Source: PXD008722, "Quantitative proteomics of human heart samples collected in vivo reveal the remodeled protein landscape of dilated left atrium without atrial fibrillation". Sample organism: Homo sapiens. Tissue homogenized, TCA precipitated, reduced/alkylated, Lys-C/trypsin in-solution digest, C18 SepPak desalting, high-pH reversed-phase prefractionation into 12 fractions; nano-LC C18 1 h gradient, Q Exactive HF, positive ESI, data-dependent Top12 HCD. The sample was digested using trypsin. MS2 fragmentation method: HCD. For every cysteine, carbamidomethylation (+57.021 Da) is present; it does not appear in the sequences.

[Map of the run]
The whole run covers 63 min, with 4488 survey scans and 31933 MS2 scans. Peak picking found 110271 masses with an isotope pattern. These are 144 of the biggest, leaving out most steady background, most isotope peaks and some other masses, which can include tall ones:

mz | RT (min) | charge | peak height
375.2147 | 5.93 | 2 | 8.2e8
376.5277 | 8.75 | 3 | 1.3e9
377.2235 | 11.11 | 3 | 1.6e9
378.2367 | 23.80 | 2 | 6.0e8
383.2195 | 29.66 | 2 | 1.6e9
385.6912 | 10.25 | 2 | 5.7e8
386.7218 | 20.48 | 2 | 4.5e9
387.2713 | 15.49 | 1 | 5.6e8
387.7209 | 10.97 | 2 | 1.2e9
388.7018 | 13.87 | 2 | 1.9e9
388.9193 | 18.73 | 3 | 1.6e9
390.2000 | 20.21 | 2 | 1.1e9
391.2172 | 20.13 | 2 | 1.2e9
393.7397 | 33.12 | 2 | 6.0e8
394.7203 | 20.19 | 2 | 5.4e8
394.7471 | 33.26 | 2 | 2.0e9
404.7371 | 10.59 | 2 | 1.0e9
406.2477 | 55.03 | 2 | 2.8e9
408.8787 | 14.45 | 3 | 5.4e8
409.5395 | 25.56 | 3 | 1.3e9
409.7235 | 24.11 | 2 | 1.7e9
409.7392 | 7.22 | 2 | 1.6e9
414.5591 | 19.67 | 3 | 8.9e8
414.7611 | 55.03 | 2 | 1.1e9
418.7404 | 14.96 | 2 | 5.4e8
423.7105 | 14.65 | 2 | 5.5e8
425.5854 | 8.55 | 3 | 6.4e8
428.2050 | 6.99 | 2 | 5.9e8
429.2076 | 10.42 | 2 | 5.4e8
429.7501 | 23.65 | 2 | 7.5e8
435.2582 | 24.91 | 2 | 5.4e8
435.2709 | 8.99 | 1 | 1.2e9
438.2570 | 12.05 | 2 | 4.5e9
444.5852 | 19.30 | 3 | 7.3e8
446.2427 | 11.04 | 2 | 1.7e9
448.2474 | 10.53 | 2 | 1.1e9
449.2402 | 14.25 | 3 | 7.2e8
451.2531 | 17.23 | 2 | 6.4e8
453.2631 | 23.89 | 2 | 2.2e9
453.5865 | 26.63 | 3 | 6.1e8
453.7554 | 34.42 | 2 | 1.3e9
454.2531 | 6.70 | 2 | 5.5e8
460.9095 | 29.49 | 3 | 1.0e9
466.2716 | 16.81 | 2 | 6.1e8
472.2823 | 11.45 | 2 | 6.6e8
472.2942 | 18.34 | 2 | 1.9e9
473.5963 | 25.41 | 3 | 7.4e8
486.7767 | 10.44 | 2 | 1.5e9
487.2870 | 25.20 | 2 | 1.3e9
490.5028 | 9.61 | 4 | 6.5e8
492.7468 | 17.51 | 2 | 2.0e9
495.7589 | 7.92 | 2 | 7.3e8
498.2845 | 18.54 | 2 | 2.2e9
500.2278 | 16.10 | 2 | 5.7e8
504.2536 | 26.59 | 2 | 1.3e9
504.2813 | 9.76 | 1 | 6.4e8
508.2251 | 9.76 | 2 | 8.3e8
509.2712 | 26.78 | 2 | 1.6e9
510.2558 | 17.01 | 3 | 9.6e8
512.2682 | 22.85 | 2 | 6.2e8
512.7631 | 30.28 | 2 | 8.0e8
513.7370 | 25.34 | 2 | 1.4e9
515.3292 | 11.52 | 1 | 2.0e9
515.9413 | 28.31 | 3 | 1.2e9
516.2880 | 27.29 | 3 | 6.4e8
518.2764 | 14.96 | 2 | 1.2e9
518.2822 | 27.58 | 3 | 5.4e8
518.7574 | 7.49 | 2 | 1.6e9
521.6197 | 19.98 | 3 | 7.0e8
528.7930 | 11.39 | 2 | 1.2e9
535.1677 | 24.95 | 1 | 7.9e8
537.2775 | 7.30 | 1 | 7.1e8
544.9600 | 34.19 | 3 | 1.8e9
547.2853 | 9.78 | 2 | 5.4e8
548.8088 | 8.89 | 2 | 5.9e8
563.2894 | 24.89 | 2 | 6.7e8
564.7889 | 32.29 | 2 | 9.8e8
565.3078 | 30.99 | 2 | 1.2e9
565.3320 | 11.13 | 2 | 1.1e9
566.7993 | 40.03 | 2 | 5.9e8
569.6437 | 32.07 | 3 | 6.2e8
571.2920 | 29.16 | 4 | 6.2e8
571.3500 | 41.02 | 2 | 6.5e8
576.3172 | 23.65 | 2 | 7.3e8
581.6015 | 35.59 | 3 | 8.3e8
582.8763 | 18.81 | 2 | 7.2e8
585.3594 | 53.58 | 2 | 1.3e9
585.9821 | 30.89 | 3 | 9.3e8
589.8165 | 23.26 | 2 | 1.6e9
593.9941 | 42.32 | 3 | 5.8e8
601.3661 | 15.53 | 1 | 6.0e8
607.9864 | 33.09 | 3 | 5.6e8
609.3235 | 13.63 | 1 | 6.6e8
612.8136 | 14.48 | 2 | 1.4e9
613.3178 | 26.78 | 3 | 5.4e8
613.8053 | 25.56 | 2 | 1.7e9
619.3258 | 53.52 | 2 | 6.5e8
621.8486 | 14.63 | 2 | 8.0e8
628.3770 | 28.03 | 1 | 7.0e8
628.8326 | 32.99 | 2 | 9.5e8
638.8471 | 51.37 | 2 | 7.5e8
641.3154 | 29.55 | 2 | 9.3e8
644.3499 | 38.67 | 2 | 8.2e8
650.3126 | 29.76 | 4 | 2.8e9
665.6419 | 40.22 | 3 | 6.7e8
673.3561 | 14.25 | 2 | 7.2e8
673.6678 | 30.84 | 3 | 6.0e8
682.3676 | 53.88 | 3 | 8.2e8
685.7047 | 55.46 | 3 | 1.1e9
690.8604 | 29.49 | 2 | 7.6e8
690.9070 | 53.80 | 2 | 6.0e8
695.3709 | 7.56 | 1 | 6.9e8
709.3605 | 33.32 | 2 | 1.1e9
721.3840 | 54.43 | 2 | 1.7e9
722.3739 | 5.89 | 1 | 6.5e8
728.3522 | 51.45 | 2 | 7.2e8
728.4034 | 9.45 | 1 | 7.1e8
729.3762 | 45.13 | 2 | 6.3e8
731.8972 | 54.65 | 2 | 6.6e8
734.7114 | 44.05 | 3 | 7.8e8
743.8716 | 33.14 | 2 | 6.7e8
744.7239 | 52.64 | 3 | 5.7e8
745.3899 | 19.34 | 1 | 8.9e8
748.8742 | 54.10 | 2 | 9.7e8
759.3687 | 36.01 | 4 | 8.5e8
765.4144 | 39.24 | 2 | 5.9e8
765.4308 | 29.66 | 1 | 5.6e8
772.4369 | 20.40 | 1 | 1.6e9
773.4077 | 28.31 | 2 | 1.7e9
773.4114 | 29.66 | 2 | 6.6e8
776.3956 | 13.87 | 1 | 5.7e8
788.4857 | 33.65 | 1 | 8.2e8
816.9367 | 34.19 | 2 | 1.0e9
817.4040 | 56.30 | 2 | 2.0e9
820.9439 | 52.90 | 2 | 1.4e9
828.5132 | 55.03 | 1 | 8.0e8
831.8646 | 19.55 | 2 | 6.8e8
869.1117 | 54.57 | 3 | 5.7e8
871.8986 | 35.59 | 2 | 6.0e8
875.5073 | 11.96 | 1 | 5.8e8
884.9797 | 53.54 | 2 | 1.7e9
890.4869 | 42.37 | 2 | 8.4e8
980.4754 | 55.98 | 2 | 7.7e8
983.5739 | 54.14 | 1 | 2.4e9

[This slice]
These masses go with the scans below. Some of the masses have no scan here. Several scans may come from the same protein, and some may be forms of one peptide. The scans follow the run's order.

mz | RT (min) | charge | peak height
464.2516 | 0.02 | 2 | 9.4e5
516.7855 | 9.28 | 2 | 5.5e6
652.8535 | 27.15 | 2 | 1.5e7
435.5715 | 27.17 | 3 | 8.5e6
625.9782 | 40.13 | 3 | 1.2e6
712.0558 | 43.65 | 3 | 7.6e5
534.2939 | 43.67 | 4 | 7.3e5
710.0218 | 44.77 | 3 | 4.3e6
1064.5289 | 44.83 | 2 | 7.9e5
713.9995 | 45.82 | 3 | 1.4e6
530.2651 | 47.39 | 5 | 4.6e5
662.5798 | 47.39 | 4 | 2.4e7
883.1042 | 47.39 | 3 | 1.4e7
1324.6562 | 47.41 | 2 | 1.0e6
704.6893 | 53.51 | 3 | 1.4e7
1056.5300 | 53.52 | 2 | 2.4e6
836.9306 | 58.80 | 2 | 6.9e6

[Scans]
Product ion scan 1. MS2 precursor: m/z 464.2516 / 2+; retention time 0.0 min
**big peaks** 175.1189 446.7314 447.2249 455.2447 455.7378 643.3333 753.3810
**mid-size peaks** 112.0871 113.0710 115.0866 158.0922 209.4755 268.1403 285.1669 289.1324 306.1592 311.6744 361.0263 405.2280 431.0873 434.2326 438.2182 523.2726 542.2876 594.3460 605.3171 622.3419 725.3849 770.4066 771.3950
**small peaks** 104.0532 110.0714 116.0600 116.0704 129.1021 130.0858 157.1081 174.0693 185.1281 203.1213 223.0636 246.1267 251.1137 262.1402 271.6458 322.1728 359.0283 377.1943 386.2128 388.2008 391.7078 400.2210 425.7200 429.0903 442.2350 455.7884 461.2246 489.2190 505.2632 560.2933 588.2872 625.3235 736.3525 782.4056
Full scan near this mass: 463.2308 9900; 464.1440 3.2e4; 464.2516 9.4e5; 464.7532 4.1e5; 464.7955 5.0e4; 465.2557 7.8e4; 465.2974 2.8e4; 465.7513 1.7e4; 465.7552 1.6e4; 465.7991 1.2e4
Peak assignments: 175.1189 (y1+ +R); 306.1592 (y2+ +M); 405.2280 (y3+ +V); 542.2876 (y4+ +H); 271.6458 (y4++); 643.3333 (y5+ +T); 322.1728 (y5++); 400.2210 (y6++ +R); 285.1669 (b2+ +QR); 386.2128 (b3+ +T); 523.2726 (b4+ +H); 262.1402 (b4++); 622.3419 (b5+ +V); 311.6744 (b5++); 753.3810 (b6+ +M); 377.1943 (b6++); 157.1081 (y1-H2O+); 158.0922 (y1-NH3+); 289.1324 (y2-NH3+); 388.2008 (y3-NH3+); 625.3235 (y5-H2O+); 782.4056 (y6-NH3+); 391.7078 (y6-NH3++); 268.1403 (b2-NH3+); 505.2632 (b4-H2O+); 605.3171 (b5-NH3+); 736.3525 (b6-NH3+); 594.3460 (a5+); 725.3849 (a6+); 455.2447 (parent-H2O++); 455.7378 (parent-NH3++); 104.0532 (imm M); 110.0714 (imm H); 112.0871 (imm R-NH3)
Shortlist:
- QRTHVMR - 0.99

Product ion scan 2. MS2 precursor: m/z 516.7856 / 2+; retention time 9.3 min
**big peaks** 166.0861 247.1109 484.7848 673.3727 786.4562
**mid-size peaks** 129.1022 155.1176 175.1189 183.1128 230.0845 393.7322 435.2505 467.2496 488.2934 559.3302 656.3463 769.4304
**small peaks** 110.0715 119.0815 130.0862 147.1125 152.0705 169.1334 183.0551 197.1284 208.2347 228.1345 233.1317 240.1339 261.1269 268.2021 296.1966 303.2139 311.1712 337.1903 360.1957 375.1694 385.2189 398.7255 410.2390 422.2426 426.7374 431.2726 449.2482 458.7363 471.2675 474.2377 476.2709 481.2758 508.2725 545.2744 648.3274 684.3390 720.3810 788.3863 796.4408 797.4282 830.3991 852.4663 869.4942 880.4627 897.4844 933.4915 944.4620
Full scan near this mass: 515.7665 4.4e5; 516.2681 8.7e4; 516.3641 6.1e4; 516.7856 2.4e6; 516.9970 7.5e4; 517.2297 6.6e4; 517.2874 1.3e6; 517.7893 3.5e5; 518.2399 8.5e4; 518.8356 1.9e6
Peak assignments: 175.1189 (y1+ +R); 303.2139 (y2+ +K); 431.2726 (y3+ +Q); 488.2934 (y4+ +G); 559.3302 (y5+ +A); 673.3727 (y6+ +N); 337.1903 (y6++); 786.4562 (y7+ +L); 393.7322 (y7++); 933.4915 (y8+ +M(ox)); 467.2496 (y8++); 247.1109 (b2+ +VM(ox)); 360.1957 (b3+ +L); 474.2377 (b4+ +N); 545.2744 (b5+ +A); 471.2675 (y4-NH3+); 656.3463 (y6-NH3+); 769.4304 (y7-NH3+); 385.2189 (y7-NH3++); 869.4942 (y8-CH4SO+); 435.2505 (y8-CH4SO++); 458.7363 (y8-NH3++); 183.1128 (b2-CH4SO+); 296.1966 (b3-CH4SO+); 410.2390 (b4-CH4SO+); 481.2758 (b5-CH4SO+); 484.7848 (parent-CH4SO++); 508.2725 (parent-NH3++); 228.1345 (internal LN); 233.1317 (internal M(ox)L-CO); 261.1269 (internal M(ox)L); 375.1694 (internal M(ox)LN)
Shortlist:
- VM(ox)LNAGQKR - 0.99

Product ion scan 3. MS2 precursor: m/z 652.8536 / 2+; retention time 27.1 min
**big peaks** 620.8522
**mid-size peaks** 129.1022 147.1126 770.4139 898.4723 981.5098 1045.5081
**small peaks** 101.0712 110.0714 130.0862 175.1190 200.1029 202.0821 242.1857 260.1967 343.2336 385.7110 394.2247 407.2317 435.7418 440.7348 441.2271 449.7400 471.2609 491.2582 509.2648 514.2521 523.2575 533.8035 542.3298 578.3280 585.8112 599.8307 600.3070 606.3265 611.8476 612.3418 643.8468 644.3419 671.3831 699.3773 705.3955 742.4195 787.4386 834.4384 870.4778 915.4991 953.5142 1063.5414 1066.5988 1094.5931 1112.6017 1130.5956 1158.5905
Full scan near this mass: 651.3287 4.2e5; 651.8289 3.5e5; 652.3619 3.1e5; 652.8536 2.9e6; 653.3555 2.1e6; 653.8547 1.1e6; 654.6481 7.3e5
Peak assignments: 147.1126 (y1+ +K); 260.1967 (y2+ +L); 407.2317 (y3+ +M(ox)); 606.3265 (y5+ +AQ); 705.3955 (y6+ +V); 834.4384 (y7+ +E); 202.0821 (b2+ +SN); 600.3070 (b5+ +LRE); 699.3773 (b6+ +V); 770.4139 (b7+ +A); 385.7110 (b7++); 898.4723 (b8+ +Q); 449.7400 (b8++); 1045.5081 (b9+ +M(ox)); 523.2575 (b9++); 1158.5905 (b10+ +L); 129.1022 (y1-H2O+); 130.0862 (y1-NH3+); 242.1857 (y2-H2O+); 343.2336 (y3-CH4SO+); 542.3298 (y5-CH4SO+); 440.7348 (b8-H2O++); 441.2271 (b8-NH3++); 981.5098 (b9-CH4SO+); 514.2521 (b9-H2O++); 1094.5931 (b10-CH4SO+); 671.3831 (a6+); 742.4195 (a7+); 870.4778 (a8+); 1130.5956 (a10+); 620.8522 (parent-CH4SO++); 643.8468 (parent-H2O++); 644.3419 (parent-NH3++); 101.0712 (imm Q)
Shortlist:
- SNLREVAQM(ox)LK - 0.99

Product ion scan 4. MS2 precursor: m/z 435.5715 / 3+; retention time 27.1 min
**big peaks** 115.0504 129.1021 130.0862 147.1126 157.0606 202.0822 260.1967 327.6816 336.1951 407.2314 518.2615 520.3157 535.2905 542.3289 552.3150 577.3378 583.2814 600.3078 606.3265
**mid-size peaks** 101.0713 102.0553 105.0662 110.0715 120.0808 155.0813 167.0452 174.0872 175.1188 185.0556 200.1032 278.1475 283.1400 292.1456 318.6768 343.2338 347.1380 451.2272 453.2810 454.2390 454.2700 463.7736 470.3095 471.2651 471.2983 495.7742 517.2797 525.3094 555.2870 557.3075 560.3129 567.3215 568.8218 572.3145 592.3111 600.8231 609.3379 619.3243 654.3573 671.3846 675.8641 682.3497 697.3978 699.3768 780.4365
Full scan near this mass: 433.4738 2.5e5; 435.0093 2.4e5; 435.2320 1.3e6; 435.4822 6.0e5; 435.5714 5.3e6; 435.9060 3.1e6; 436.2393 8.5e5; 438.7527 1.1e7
Same neutral mass as scan 3, in a different charge state and at about the same time. The peaks in common include scan 3's b2+, b5+, b6+, y1+, y2+, y3+ and y5+.
Peak assignments: 147.1126 (y1+ +K); 260.1967 (y2+ +L); 407.2314 (y3+ +M(ox)); 535.2905 (y4+ +Q); 606.3265 (y5+ +A); 495.7742 (y8++ +REV); 552.3150 (y9++ +L); 609.3379 (y10++ +N); 202.0822 (b2+ +SN); 471.2651 (b4+ +LR); 600.3078 (b5+ +E); 699.3768 (b6+ +V); 129.1021 (y1-H2O+); 130.0862 (y1-NH3+); 343.2338 (y3-CH4SO+); 517.2797 (y4-H2O+); 518.2615 (y4-NH3+); 542.3289 (y5-CH4SO+); 463.7736 (y8-CH4SO++); 520.3157 (y9-CH4SO++); 577.3378 (y10-CH4SO++); 600.8231 (y10-NH3++); 185.0556 (b2-NH3+); 454.2390 (b4-NH3+); 583.2814 (b5-NH3+); 292.1456 (b5-NH3++); 682.3497 (b6-NH3+); 174.0872 (a2+); 572.3145 (a5+); 671.3846 (a6+); 200.1032 (internal AQ); 347.1380 (internal AQM(ox)); 101.0713 (imm Q); 102.0553 (imm E)
Shortlist:
- SNLREVAQM(ox)LK - 0.99

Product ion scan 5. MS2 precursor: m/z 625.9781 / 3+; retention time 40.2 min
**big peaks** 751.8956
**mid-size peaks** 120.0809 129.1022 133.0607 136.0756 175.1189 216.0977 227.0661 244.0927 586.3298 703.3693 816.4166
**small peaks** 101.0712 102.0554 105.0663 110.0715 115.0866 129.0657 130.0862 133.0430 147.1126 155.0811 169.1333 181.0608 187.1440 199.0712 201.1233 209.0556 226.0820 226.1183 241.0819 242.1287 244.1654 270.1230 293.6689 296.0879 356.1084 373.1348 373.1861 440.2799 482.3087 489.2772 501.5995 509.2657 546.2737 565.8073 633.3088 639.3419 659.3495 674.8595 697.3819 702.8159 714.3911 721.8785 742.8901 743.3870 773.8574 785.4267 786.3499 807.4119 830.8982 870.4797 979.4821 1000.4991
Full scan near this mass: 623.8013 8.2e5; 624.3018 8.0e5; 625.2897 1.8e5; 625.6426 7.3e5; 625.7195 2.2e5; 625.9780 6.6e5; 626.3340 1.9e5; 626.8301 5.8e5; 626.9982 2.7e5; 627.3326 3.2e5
Peak assignments: 175.1189 (y1+ +R); 546.2737 (y4+ +HSF); 633.3088 (y5+ +S); 509.2657 (y8++ +IRD); 565.8073 (y9++ +I); 639.3419 (y10++ +F); 674.8595 (y11++ +A); 703.3693 (y12++ +G); 751.8956 (y13++ +P); 501.5995 (y13+++); 816.4166 (y14++ +E); 244.0927 (b2+ +DQ); 373.1348 (b3+ +E); 1000.4991 (y8-NH3+); 742.8901 (y13-H2O++); 743.3870 (y13-NH3++); 807.4119 (y14-H2O++); 226.0820 (b2-H2O+); 227.0661 (b2-NH3+); 356.1084 (b3-NH3+); 216.0977 (a2+); 129.0657 (internal GA); 155.0811 (internal PG); 226.1183 (internal PGA); 373.1861 (internal PGAF); 101.0712 (imm Q); 102.0554 (imm E); 110.0715 (imm H); 120.0809 (imm F)
Shortlist:
- DQEPGAFIIRDSHSFR as its M+1 isotope - 0.99

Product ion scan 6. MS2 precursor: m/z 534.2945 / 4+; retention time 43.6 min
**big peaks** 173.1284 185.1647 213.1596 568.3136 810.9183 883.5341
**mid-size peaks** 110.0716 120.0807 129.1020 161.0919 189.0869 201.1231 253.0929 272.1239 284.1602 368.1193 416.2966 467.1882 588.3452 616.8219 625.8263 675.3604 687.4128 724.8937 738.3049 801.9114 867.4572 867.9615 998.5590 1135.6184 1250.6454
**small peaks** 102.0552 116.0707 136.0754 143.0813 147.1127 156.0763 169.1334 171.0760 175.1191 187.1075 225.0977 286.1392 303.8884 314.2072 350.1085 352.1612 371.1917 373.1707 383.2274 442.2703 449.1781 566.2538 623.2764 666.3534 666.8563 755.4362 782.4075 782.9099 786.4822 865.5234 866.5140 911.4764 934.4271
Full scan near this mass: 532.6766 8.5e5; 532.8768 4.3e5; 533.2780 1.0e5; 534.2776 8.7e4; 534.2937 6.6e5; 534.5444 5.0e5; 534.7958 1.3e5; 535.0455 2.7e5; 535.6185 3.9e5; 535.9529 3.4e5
Peak assignments: 147.1127 (y1+ +K); 416.2966 (y3+ +RL); 588.3452 (y5+ +GD); 687.4128 (y6+ +V); 786.4822 (y7+ +V); 883.5341 (y8+ +P); 442.2703 (y8++); 998.5590 (y9+ +D); 1135.6184 (y10+ +H); 568.3136 (y10++); 1250.6454 (y11+ +N(deam)); 625.8263 (y11++); 675.3604 (y12++ +V); 724.8937 (y13++ +V); 782.4075 (y14++ +D); 810.9183 (y15++ +G); 867.4572 (y16++ +I); 213.1596 (b2+ +LV); 314.2072 (b3+ +T); 129.1020 (y1-H2O+); 865.5234 (y8-H2O+); 616.8219 (y11-H2O++); 666.3534 (y12-H2O++); 801.9114 (y15-H2O++); 383.2274 (b4-H2O+); 185.1647 (a2+); 161.0919 (internal TS-CO); 171.0760 (internal TS-H2O); 173.1284 (internal VT-CO); 189.0869 (internal TS); 201.1231 (internal VT); 225.0977 (internal N(deam)H-CO); 253.0929 (internal N(deam)H); 272.1239 (internal GDV); 286.1392 (internal IGD); 352.1612 (internal VN(deam)H); 368.1193 (internal N(deam)HD); 371.1917 (internal GDVV); 373.1707 (internal SIGD); 467.1882 (internal VN(deam)HD); 110.0716 (imm H); 666.8563 (y12-H2O++ M+1); 782.9099 (y14++ M+1); 867.9615 (y16++ M+1)
Shortlist:
- LVTSIGDVVN(deam)HDPVVGDRLK - 0.99

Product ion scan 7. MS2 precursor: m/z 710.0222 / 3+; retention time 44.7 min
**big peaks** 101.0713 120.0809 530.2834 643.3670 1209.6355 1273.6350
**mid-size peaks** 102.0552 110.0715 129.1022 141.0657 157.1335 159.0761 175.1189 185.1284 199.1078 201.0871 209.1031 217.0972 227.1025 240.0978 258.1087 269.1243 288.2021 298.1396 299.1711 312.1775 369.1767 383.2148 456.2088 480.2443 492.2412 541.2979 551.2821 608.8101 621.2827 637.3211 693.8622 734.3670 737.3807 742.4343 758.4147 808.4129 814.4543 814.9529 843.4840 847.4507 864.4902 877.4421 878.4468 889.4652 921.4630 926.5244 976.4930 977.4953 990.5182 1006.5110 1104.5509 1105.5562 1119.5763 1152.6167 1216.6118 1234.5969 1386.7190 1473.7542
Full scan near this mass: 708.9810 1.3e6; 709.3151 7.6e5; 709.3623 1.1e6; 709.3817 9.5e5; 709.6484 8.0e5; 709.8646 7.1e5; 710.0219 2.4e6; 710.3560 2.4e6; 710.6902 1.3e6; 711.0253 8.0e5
Peak assignments: 175.1189 (y1+ +R); 312.1775 (y2+ +H); 383.2148 (y3+ +A); 530.2834 (y4+ +F); 643.3670 (y5+ +L); 742.4343 (y6+ +V); 843.4840 (y7+ +T); 990.5182 (y8+ +M(ox)); 1216.6118 (y10+ +PE); 608.8101 (y10++); 1273.6350 (y11+ +G); 637.3211 (y11++); 1386.7190 (y12+ +L); 693.8622 (y12++); 1473.7542 (y13+ +S); 737.3807 (y13++); 808.4129 (y15++ +AA); 921.4630 (y17++ +PE); 159.0761 (b2+ +AS); 926.5244 (y8-CH4SO+); 551.2821 (y9-H2O++); 1152.6167 (y10-CH4SO+); 1209.6355 (y11-CH4SO+); 889.4652 (y17-CH4SO++); 976.4930 (y18-H2O++); 141.0657 (b2-H2O+); 269.1243 (b3-H2O+); 199.1078 (internal PE-CO); 201.0871 (internal EA); 209.1031 (internal AH); 227.1025 (internal PE); 298.1396 (internal PEA); 369.1767 (internal PEAA); 456.2088 (internal PEAAS); 101.0713 (imm Q); 102.0552 (imm E); 110.0715 (imm H); 120.0809 (imm F)
Shortlist:
- ASQPEAASLGPEM(ox)TVLFAHR - 0.99

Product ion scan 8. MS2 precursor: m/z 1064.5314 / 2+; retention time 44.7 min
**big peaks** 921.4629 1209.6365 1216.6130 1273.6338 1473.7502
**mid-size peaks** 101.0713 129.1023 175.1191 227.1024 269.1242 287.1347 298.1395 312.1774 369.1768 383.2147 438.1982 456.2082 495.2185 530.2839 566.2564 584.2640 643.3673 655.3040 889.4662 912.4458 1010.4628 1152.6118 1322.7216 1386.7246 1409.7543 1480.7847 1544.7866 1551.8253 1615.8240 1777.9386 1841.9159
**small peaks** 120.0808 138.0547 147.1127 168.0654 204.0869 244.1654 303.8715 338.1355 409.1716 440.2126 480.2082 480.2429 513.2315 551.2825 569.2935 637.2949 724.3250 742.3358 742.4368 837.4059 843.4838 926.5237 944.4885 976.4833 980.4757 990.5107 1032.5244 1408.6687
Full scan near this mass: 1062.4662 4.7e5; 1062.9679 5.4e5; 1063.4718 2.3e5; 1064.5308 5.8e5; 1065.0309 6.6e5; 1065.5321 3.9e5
Same neutral mass as scan 7, in a different charge state and at about the same time. Shared peaks include scan 7's y6+, y7+, y8+, y10+, y11+, y12+, y13+ and y17++.
Peak assignments: 175.1191 (y1+ +R); 312.1774 (y2+ +H); 383.2147 (y3+ +A); 530.2839 (y4+ +F); 643.3673 (y5+ +L); 742.4368 (y6+ +V); 843.4838 (y7+ +T); 990.5107 (y8+ +M(ox)); 1216.6130 (y10+ +PE); 1273.6338 (y11+ +G); 1386.7246 (y12+ +L); 1473.7502 (y13+ +S); 1544.7866 (y14+ +A); 1615.8240 (y15+ +A); 1841.9159 (y17+ +PE); 921.4629 (y17++); 287.1347 (b3+ +ASQ); 513.2315 (b5+ +PE); 584.2640 (b6+ +A); 655.3040 (b7+ +A); 742.3358 (b8+ +S); 912.4458 (b10+ +LG); 926.5237 (y8-CH4SO+); 1152.6118 (y10-CH4SO+); 1209.6365 (y11-CH4SO+); 1322.7216 (y12-CH4SO+); 1409.7543 (y13-CH4SO+); 1480.7847 (y14-CH4SO+); 1551.8253 (y15-CH4SO+); 889.4662 (y17-CH4SO++); 976.4833 (y18-H2O++); 269.1242 (b3-H2O+); 495.2185 (b5-H2O+); 566.2564 (b6-H2O+); 637.2949 (b7-H2O+); 724.3250 (b8-H2O+); 837.4059 (b9-H2O+); 1032.5244 (parent-CH4SO++); 227.1024 (internal PE); 298.1395 (internal PEA); 369.1768 (internal PEAA); 456.2082 (internal PEAAS); 569.2935 (internal PEAASL); 101.0713 (imm Q); 120.0808 (imm F)
Shortlist:
- ASQPEAASLGPEM(ox)TVLFAHR - 0.99

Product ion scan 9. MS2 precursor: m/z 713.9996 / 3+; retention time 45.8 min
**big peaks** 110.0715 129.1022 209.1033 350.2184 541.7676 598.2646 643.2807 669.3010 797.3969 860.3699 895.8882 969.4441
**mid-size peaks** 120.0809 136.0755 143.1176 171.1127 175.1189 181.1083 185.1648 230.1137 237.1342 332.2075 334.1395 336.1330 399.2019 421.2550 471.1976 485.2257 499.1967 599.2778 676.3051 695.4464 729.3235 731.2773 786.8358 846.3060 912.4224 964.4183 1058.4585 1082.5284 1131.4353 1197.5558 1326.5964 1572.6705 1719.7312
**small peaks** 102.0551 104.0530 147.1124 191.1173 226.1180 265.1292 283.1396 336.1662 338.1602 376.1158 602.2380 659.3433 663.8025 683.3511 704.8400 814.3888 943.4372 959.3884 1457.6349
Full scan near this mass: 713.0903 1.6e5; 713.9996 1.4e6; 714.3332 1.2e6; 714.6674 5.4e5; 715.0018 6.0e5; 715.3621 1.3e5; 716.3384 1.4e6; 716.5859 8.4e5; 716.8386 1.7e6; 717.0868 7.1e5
Peak assignments: none
Shortlist: no peptide assigned

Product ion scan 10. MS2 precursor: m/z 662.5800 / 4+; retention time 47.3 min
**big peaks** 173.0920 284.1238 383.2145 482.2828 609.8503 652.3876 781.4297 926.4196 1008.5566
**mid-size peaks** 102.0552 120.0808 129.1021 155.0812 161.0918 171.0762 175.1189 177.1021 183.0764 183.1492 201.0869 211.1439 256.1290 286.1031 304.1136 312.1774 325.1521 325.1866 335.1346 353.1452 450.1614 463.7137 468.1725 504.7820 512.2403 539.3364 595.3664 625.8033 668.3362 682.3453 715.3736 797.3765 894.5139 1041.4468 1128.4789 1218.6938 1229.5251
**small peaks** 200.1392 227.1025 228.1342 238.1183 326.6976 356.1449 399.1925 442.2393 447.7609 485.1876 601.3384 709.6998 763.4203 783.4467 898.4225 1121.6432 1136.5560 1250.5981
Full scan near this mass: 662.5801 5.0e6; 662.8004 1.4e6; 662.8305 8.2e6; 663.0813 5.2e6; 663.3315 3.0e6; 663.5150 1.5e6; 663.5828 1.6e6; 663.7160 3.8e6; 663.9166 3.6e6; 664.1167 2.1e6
Peak assignments: 175.1189 (y1+ +R); 312.1774 (y2+ +H); 383.2145 (y3+ +A); 482.2828 (y4+ +V); 595.3664 (y5+ +L); 652.3876 (y6+ +G); 326.6976 (y6++); 781.4297 (y7+ +E); 894.5139 (y8+ +L); 447.7609 (y8++); 1008.5566 (y9+ +N); 504.7820 (y9++); 1121.6432 (y10+ +L); 1218.6938 (y11+ +P); 609.8503 (y11++); 715.3736 (y19+++); 201.0869 (b2+ +EA); 763.4203 (y7-H2O+); 601.3384 (y11-NH3++); 183.0764 (b2-H2O+); 284.1238 (b3-H2O+); 102.0552 (a1+); 173.0920 (a2+); 183.1492 (internal PL-CO); 200.1392 (internal LN-CO); 211.1439 (internal PL); 227.1025 (internal PE); 228.1342 (internal LN); 286.1031 (internal TSD-H2O); 304.1136 (internal TSD); 325.1866 (internal PLN); 356.1449 (internal PEE); 442.2393 (internal PSRT); 485.1876 (internal PEEE); 668.3362 (internal PSRTPE)
Shortlist:
- EATSDPSRTPEEEPLNLEGLVAHR - 0.99

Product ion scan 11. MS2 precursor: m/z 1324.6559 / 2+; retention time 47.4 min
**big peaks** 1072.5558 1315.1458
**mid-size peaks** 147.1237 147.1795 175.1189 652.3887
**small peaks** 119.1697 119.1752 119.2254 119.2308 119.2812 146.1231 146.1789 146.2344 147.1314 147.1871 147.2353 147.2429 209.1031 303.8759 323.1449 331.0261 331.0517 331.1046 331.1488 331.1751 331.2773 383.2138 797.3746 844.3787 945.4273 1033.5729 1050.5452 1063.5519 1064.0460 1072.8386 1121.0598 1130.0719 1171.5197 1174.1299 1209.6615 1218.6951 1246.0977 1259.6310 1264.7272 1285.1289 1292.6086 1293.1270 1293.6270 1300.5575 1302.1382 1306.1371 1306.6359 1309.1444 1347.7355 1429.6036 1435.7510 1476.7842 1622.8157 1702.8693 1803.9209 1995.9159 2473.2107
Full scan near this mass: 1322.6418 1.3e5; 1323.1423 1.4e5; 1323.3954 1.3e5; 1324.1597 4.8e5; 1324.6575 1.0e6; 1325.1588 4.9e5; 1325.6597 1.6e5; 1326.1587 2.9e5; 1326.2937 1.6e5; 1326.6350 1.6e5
Peak assignments: 175.1189 (y1+ +R); 383.2138 (y3+ +AH); 652.3887 (y6+ +GLV); 1218.6951 (y11+); 1347.7355 (y12+ +E); 1476.7842 (y13+ +E); 1702.8693 (y15+ +PE); 1803.9209 (y16+ +T); 1072.5558 (y19++ +PSR); 1130.0719 (y20++ +D); 1259.6310 (y23++ +ATS); 844.3787 (b8+); 945.4273 (b9+ +T); 1171.5197 (b11+ +PE); 1300.5575 (b12+ +E); 1429.6036 (b13+ +E); 1995.9159 (b18+); 1063.5519 (y19-H2O++); 1064.0460 (y19-NH3++); 1121.0598 (y20-H2O++); 1315.1458 (parent-H2O++); 209.1031 (internal AH)
Shortlist:
- EATSDPSRTPEEEPLNLEGLVAHR as its M+1 isotope - 0.90

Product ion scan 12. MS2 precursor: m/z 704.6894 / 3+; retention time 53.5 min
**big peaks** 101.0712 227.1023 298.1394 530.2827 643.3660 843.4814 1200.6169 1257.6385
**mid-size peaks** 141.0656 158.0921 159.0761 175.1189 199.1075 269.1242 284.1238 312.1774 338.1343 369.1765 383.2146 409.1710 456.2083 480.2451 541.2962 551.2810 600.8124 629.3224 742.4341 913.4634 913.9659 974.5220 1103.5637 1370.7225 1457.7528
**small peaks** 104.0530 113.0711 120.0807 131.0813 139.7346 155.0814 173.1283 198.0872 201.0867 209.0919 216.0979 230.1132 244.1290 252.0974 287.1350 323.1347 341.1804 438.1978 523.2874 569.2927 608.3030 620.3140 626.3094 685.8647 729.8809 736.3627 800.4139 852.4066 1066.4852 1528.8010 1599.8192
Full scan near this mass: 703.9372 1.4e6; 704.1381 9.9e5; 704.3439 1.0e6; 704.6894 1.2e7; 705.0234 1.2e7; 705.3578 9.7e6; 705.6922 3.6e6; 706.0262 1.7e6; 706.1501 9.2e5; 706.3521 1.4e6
Relative to scan 7, this peptide measures about 16.00 Da lighter. The peaks in common include scan 7's b2+, y1+, y2+, y3+, y4+, y5+, y6+ and y7+. Moved by the same mass, divided by the ion's charge: scan 7's y8+ to 974.5220, y10+ to 1200.6169, y10++ to 600.8124, y11+ to 1257.6385, y11++ to 629.3224.
Peak assignments: 175.1189 (y1+ +R); 312.1774 (y2+ +H); 383.2146 (y3+ +A); 530.2827 (y4+ +F); 643.3660 (y5+ +L); 742.4341 (y6+ +V); 843.4814 (y7+ +T); 974.5220 (y8+ +M); 1103.5637 (y9+ +E); 1200.6169 (y10+ +P); 600.8124 (y10++); 1257.6385 (y11+ +G); 629.3224 (y11++); 1370.7225 (y12+ +L); 685.8647 (y12++); 1457.7528 (y13+ +S); 1528.8010 (y14+ +A); 1599.8192 (y15+ +A); 800.4139 (y15++); 913.4634 (y17++ +PE); 159.0761 (b2+ +AS); 287.1350 (b3+ +Q); 158.0921 (y1-NH3+); 620.3140 (y11-H2O++); 141.0656 (b2-H2O+); 269.1242 (b3-H2O+); 131.0813 (a2+); 155.0814 (internal GP); 198.0872 (internal SQ-H2O); 199.1075 (internal PE-CO); 201.0867 (internal EA); 209.0919 (internal PE-H2O); 216.0979 (internal SQ); 227.1023 (internal PE); 230.1132 (internal AAS); 284.1238 (internal GPE); 298.1394 (internal PEA); 369.1765 (internal PEAA); 456.2083 (internal PEAAS); 569.2927 (internal PEAASL); 101.0712 (imm Q); 104.0530 (imm M); 120.0807 (imm F); 913.9659 (y17++ M+1)
Shortlist:
- ASQPEAASLGPEMTVLFAHR - 0.99

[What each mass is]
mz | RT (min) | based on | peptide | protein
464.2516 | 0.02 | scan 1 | QRTHVMR | NDUFA6
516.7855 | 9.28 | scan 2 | VM(ox)LNAGQKR | TNS1
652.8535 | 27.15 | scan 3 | SNLREVAQM(ox)LK | TNS1
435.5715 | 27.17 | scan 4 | SNLREVAQM(ox)LK | TNS1
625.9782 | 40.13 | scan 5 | DQEPGAFIIRDSHSFR as its M+1 isotope | TNS1
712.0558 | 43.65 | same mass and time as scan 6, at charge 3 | LVTSIGDVVN(deam)HDPVVGDRLK | PYGB
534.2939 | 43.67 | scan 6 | LVTSIGDVVN(deam)HDPVVGDRLK | PYGB
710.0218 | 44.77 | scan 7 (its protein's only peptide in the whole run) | ASQPEAASLGPEM(ox)TVLFAHR | SH3RF2 (rests on one peptide)
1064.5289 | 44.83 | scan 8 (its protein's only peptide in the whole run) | ASQPEAASLGPEM(ox)TVLFAHR | SH3RF2 (rests on one peptide)
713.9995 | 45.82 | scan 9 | no label | -
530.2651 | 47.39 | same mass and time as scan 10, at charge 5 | EATSDPSRTPEEEPLNLEGLVAHR | TNS1
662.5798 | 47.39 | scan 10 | EATSDPSRTPEEEPLNLEGLVAHR | TNS1
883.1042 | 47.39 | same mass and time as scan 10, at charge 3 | EATSDPSRTPEEEPLNLEGLVAHR | TNS1
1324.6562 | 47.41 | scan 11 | EATSDPSRTPEEEPLNLEGLVAHR as its M+1 isotope | TNS1
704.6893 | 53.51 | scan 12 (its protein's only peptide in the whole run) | ASQPEAASLGPEMTVLFAHR | SH3RF2 (rests on one peptide)
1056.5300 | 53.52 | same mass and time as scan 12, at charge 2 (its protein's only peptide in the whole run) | ASQPEAASLGPEMTVLFAHR | SH3RF2 (rests on one peptide)
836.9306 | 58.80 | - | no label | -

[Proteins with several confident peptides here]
- Scans 2, 3, 4, 5, 10 and 11: 4 peptides of Tensin-1 (TNS1, Q9HBL0). These scans cover residues 163-173, 977-1000, 1583-1598 and 1831-1839 of its 1839 residues.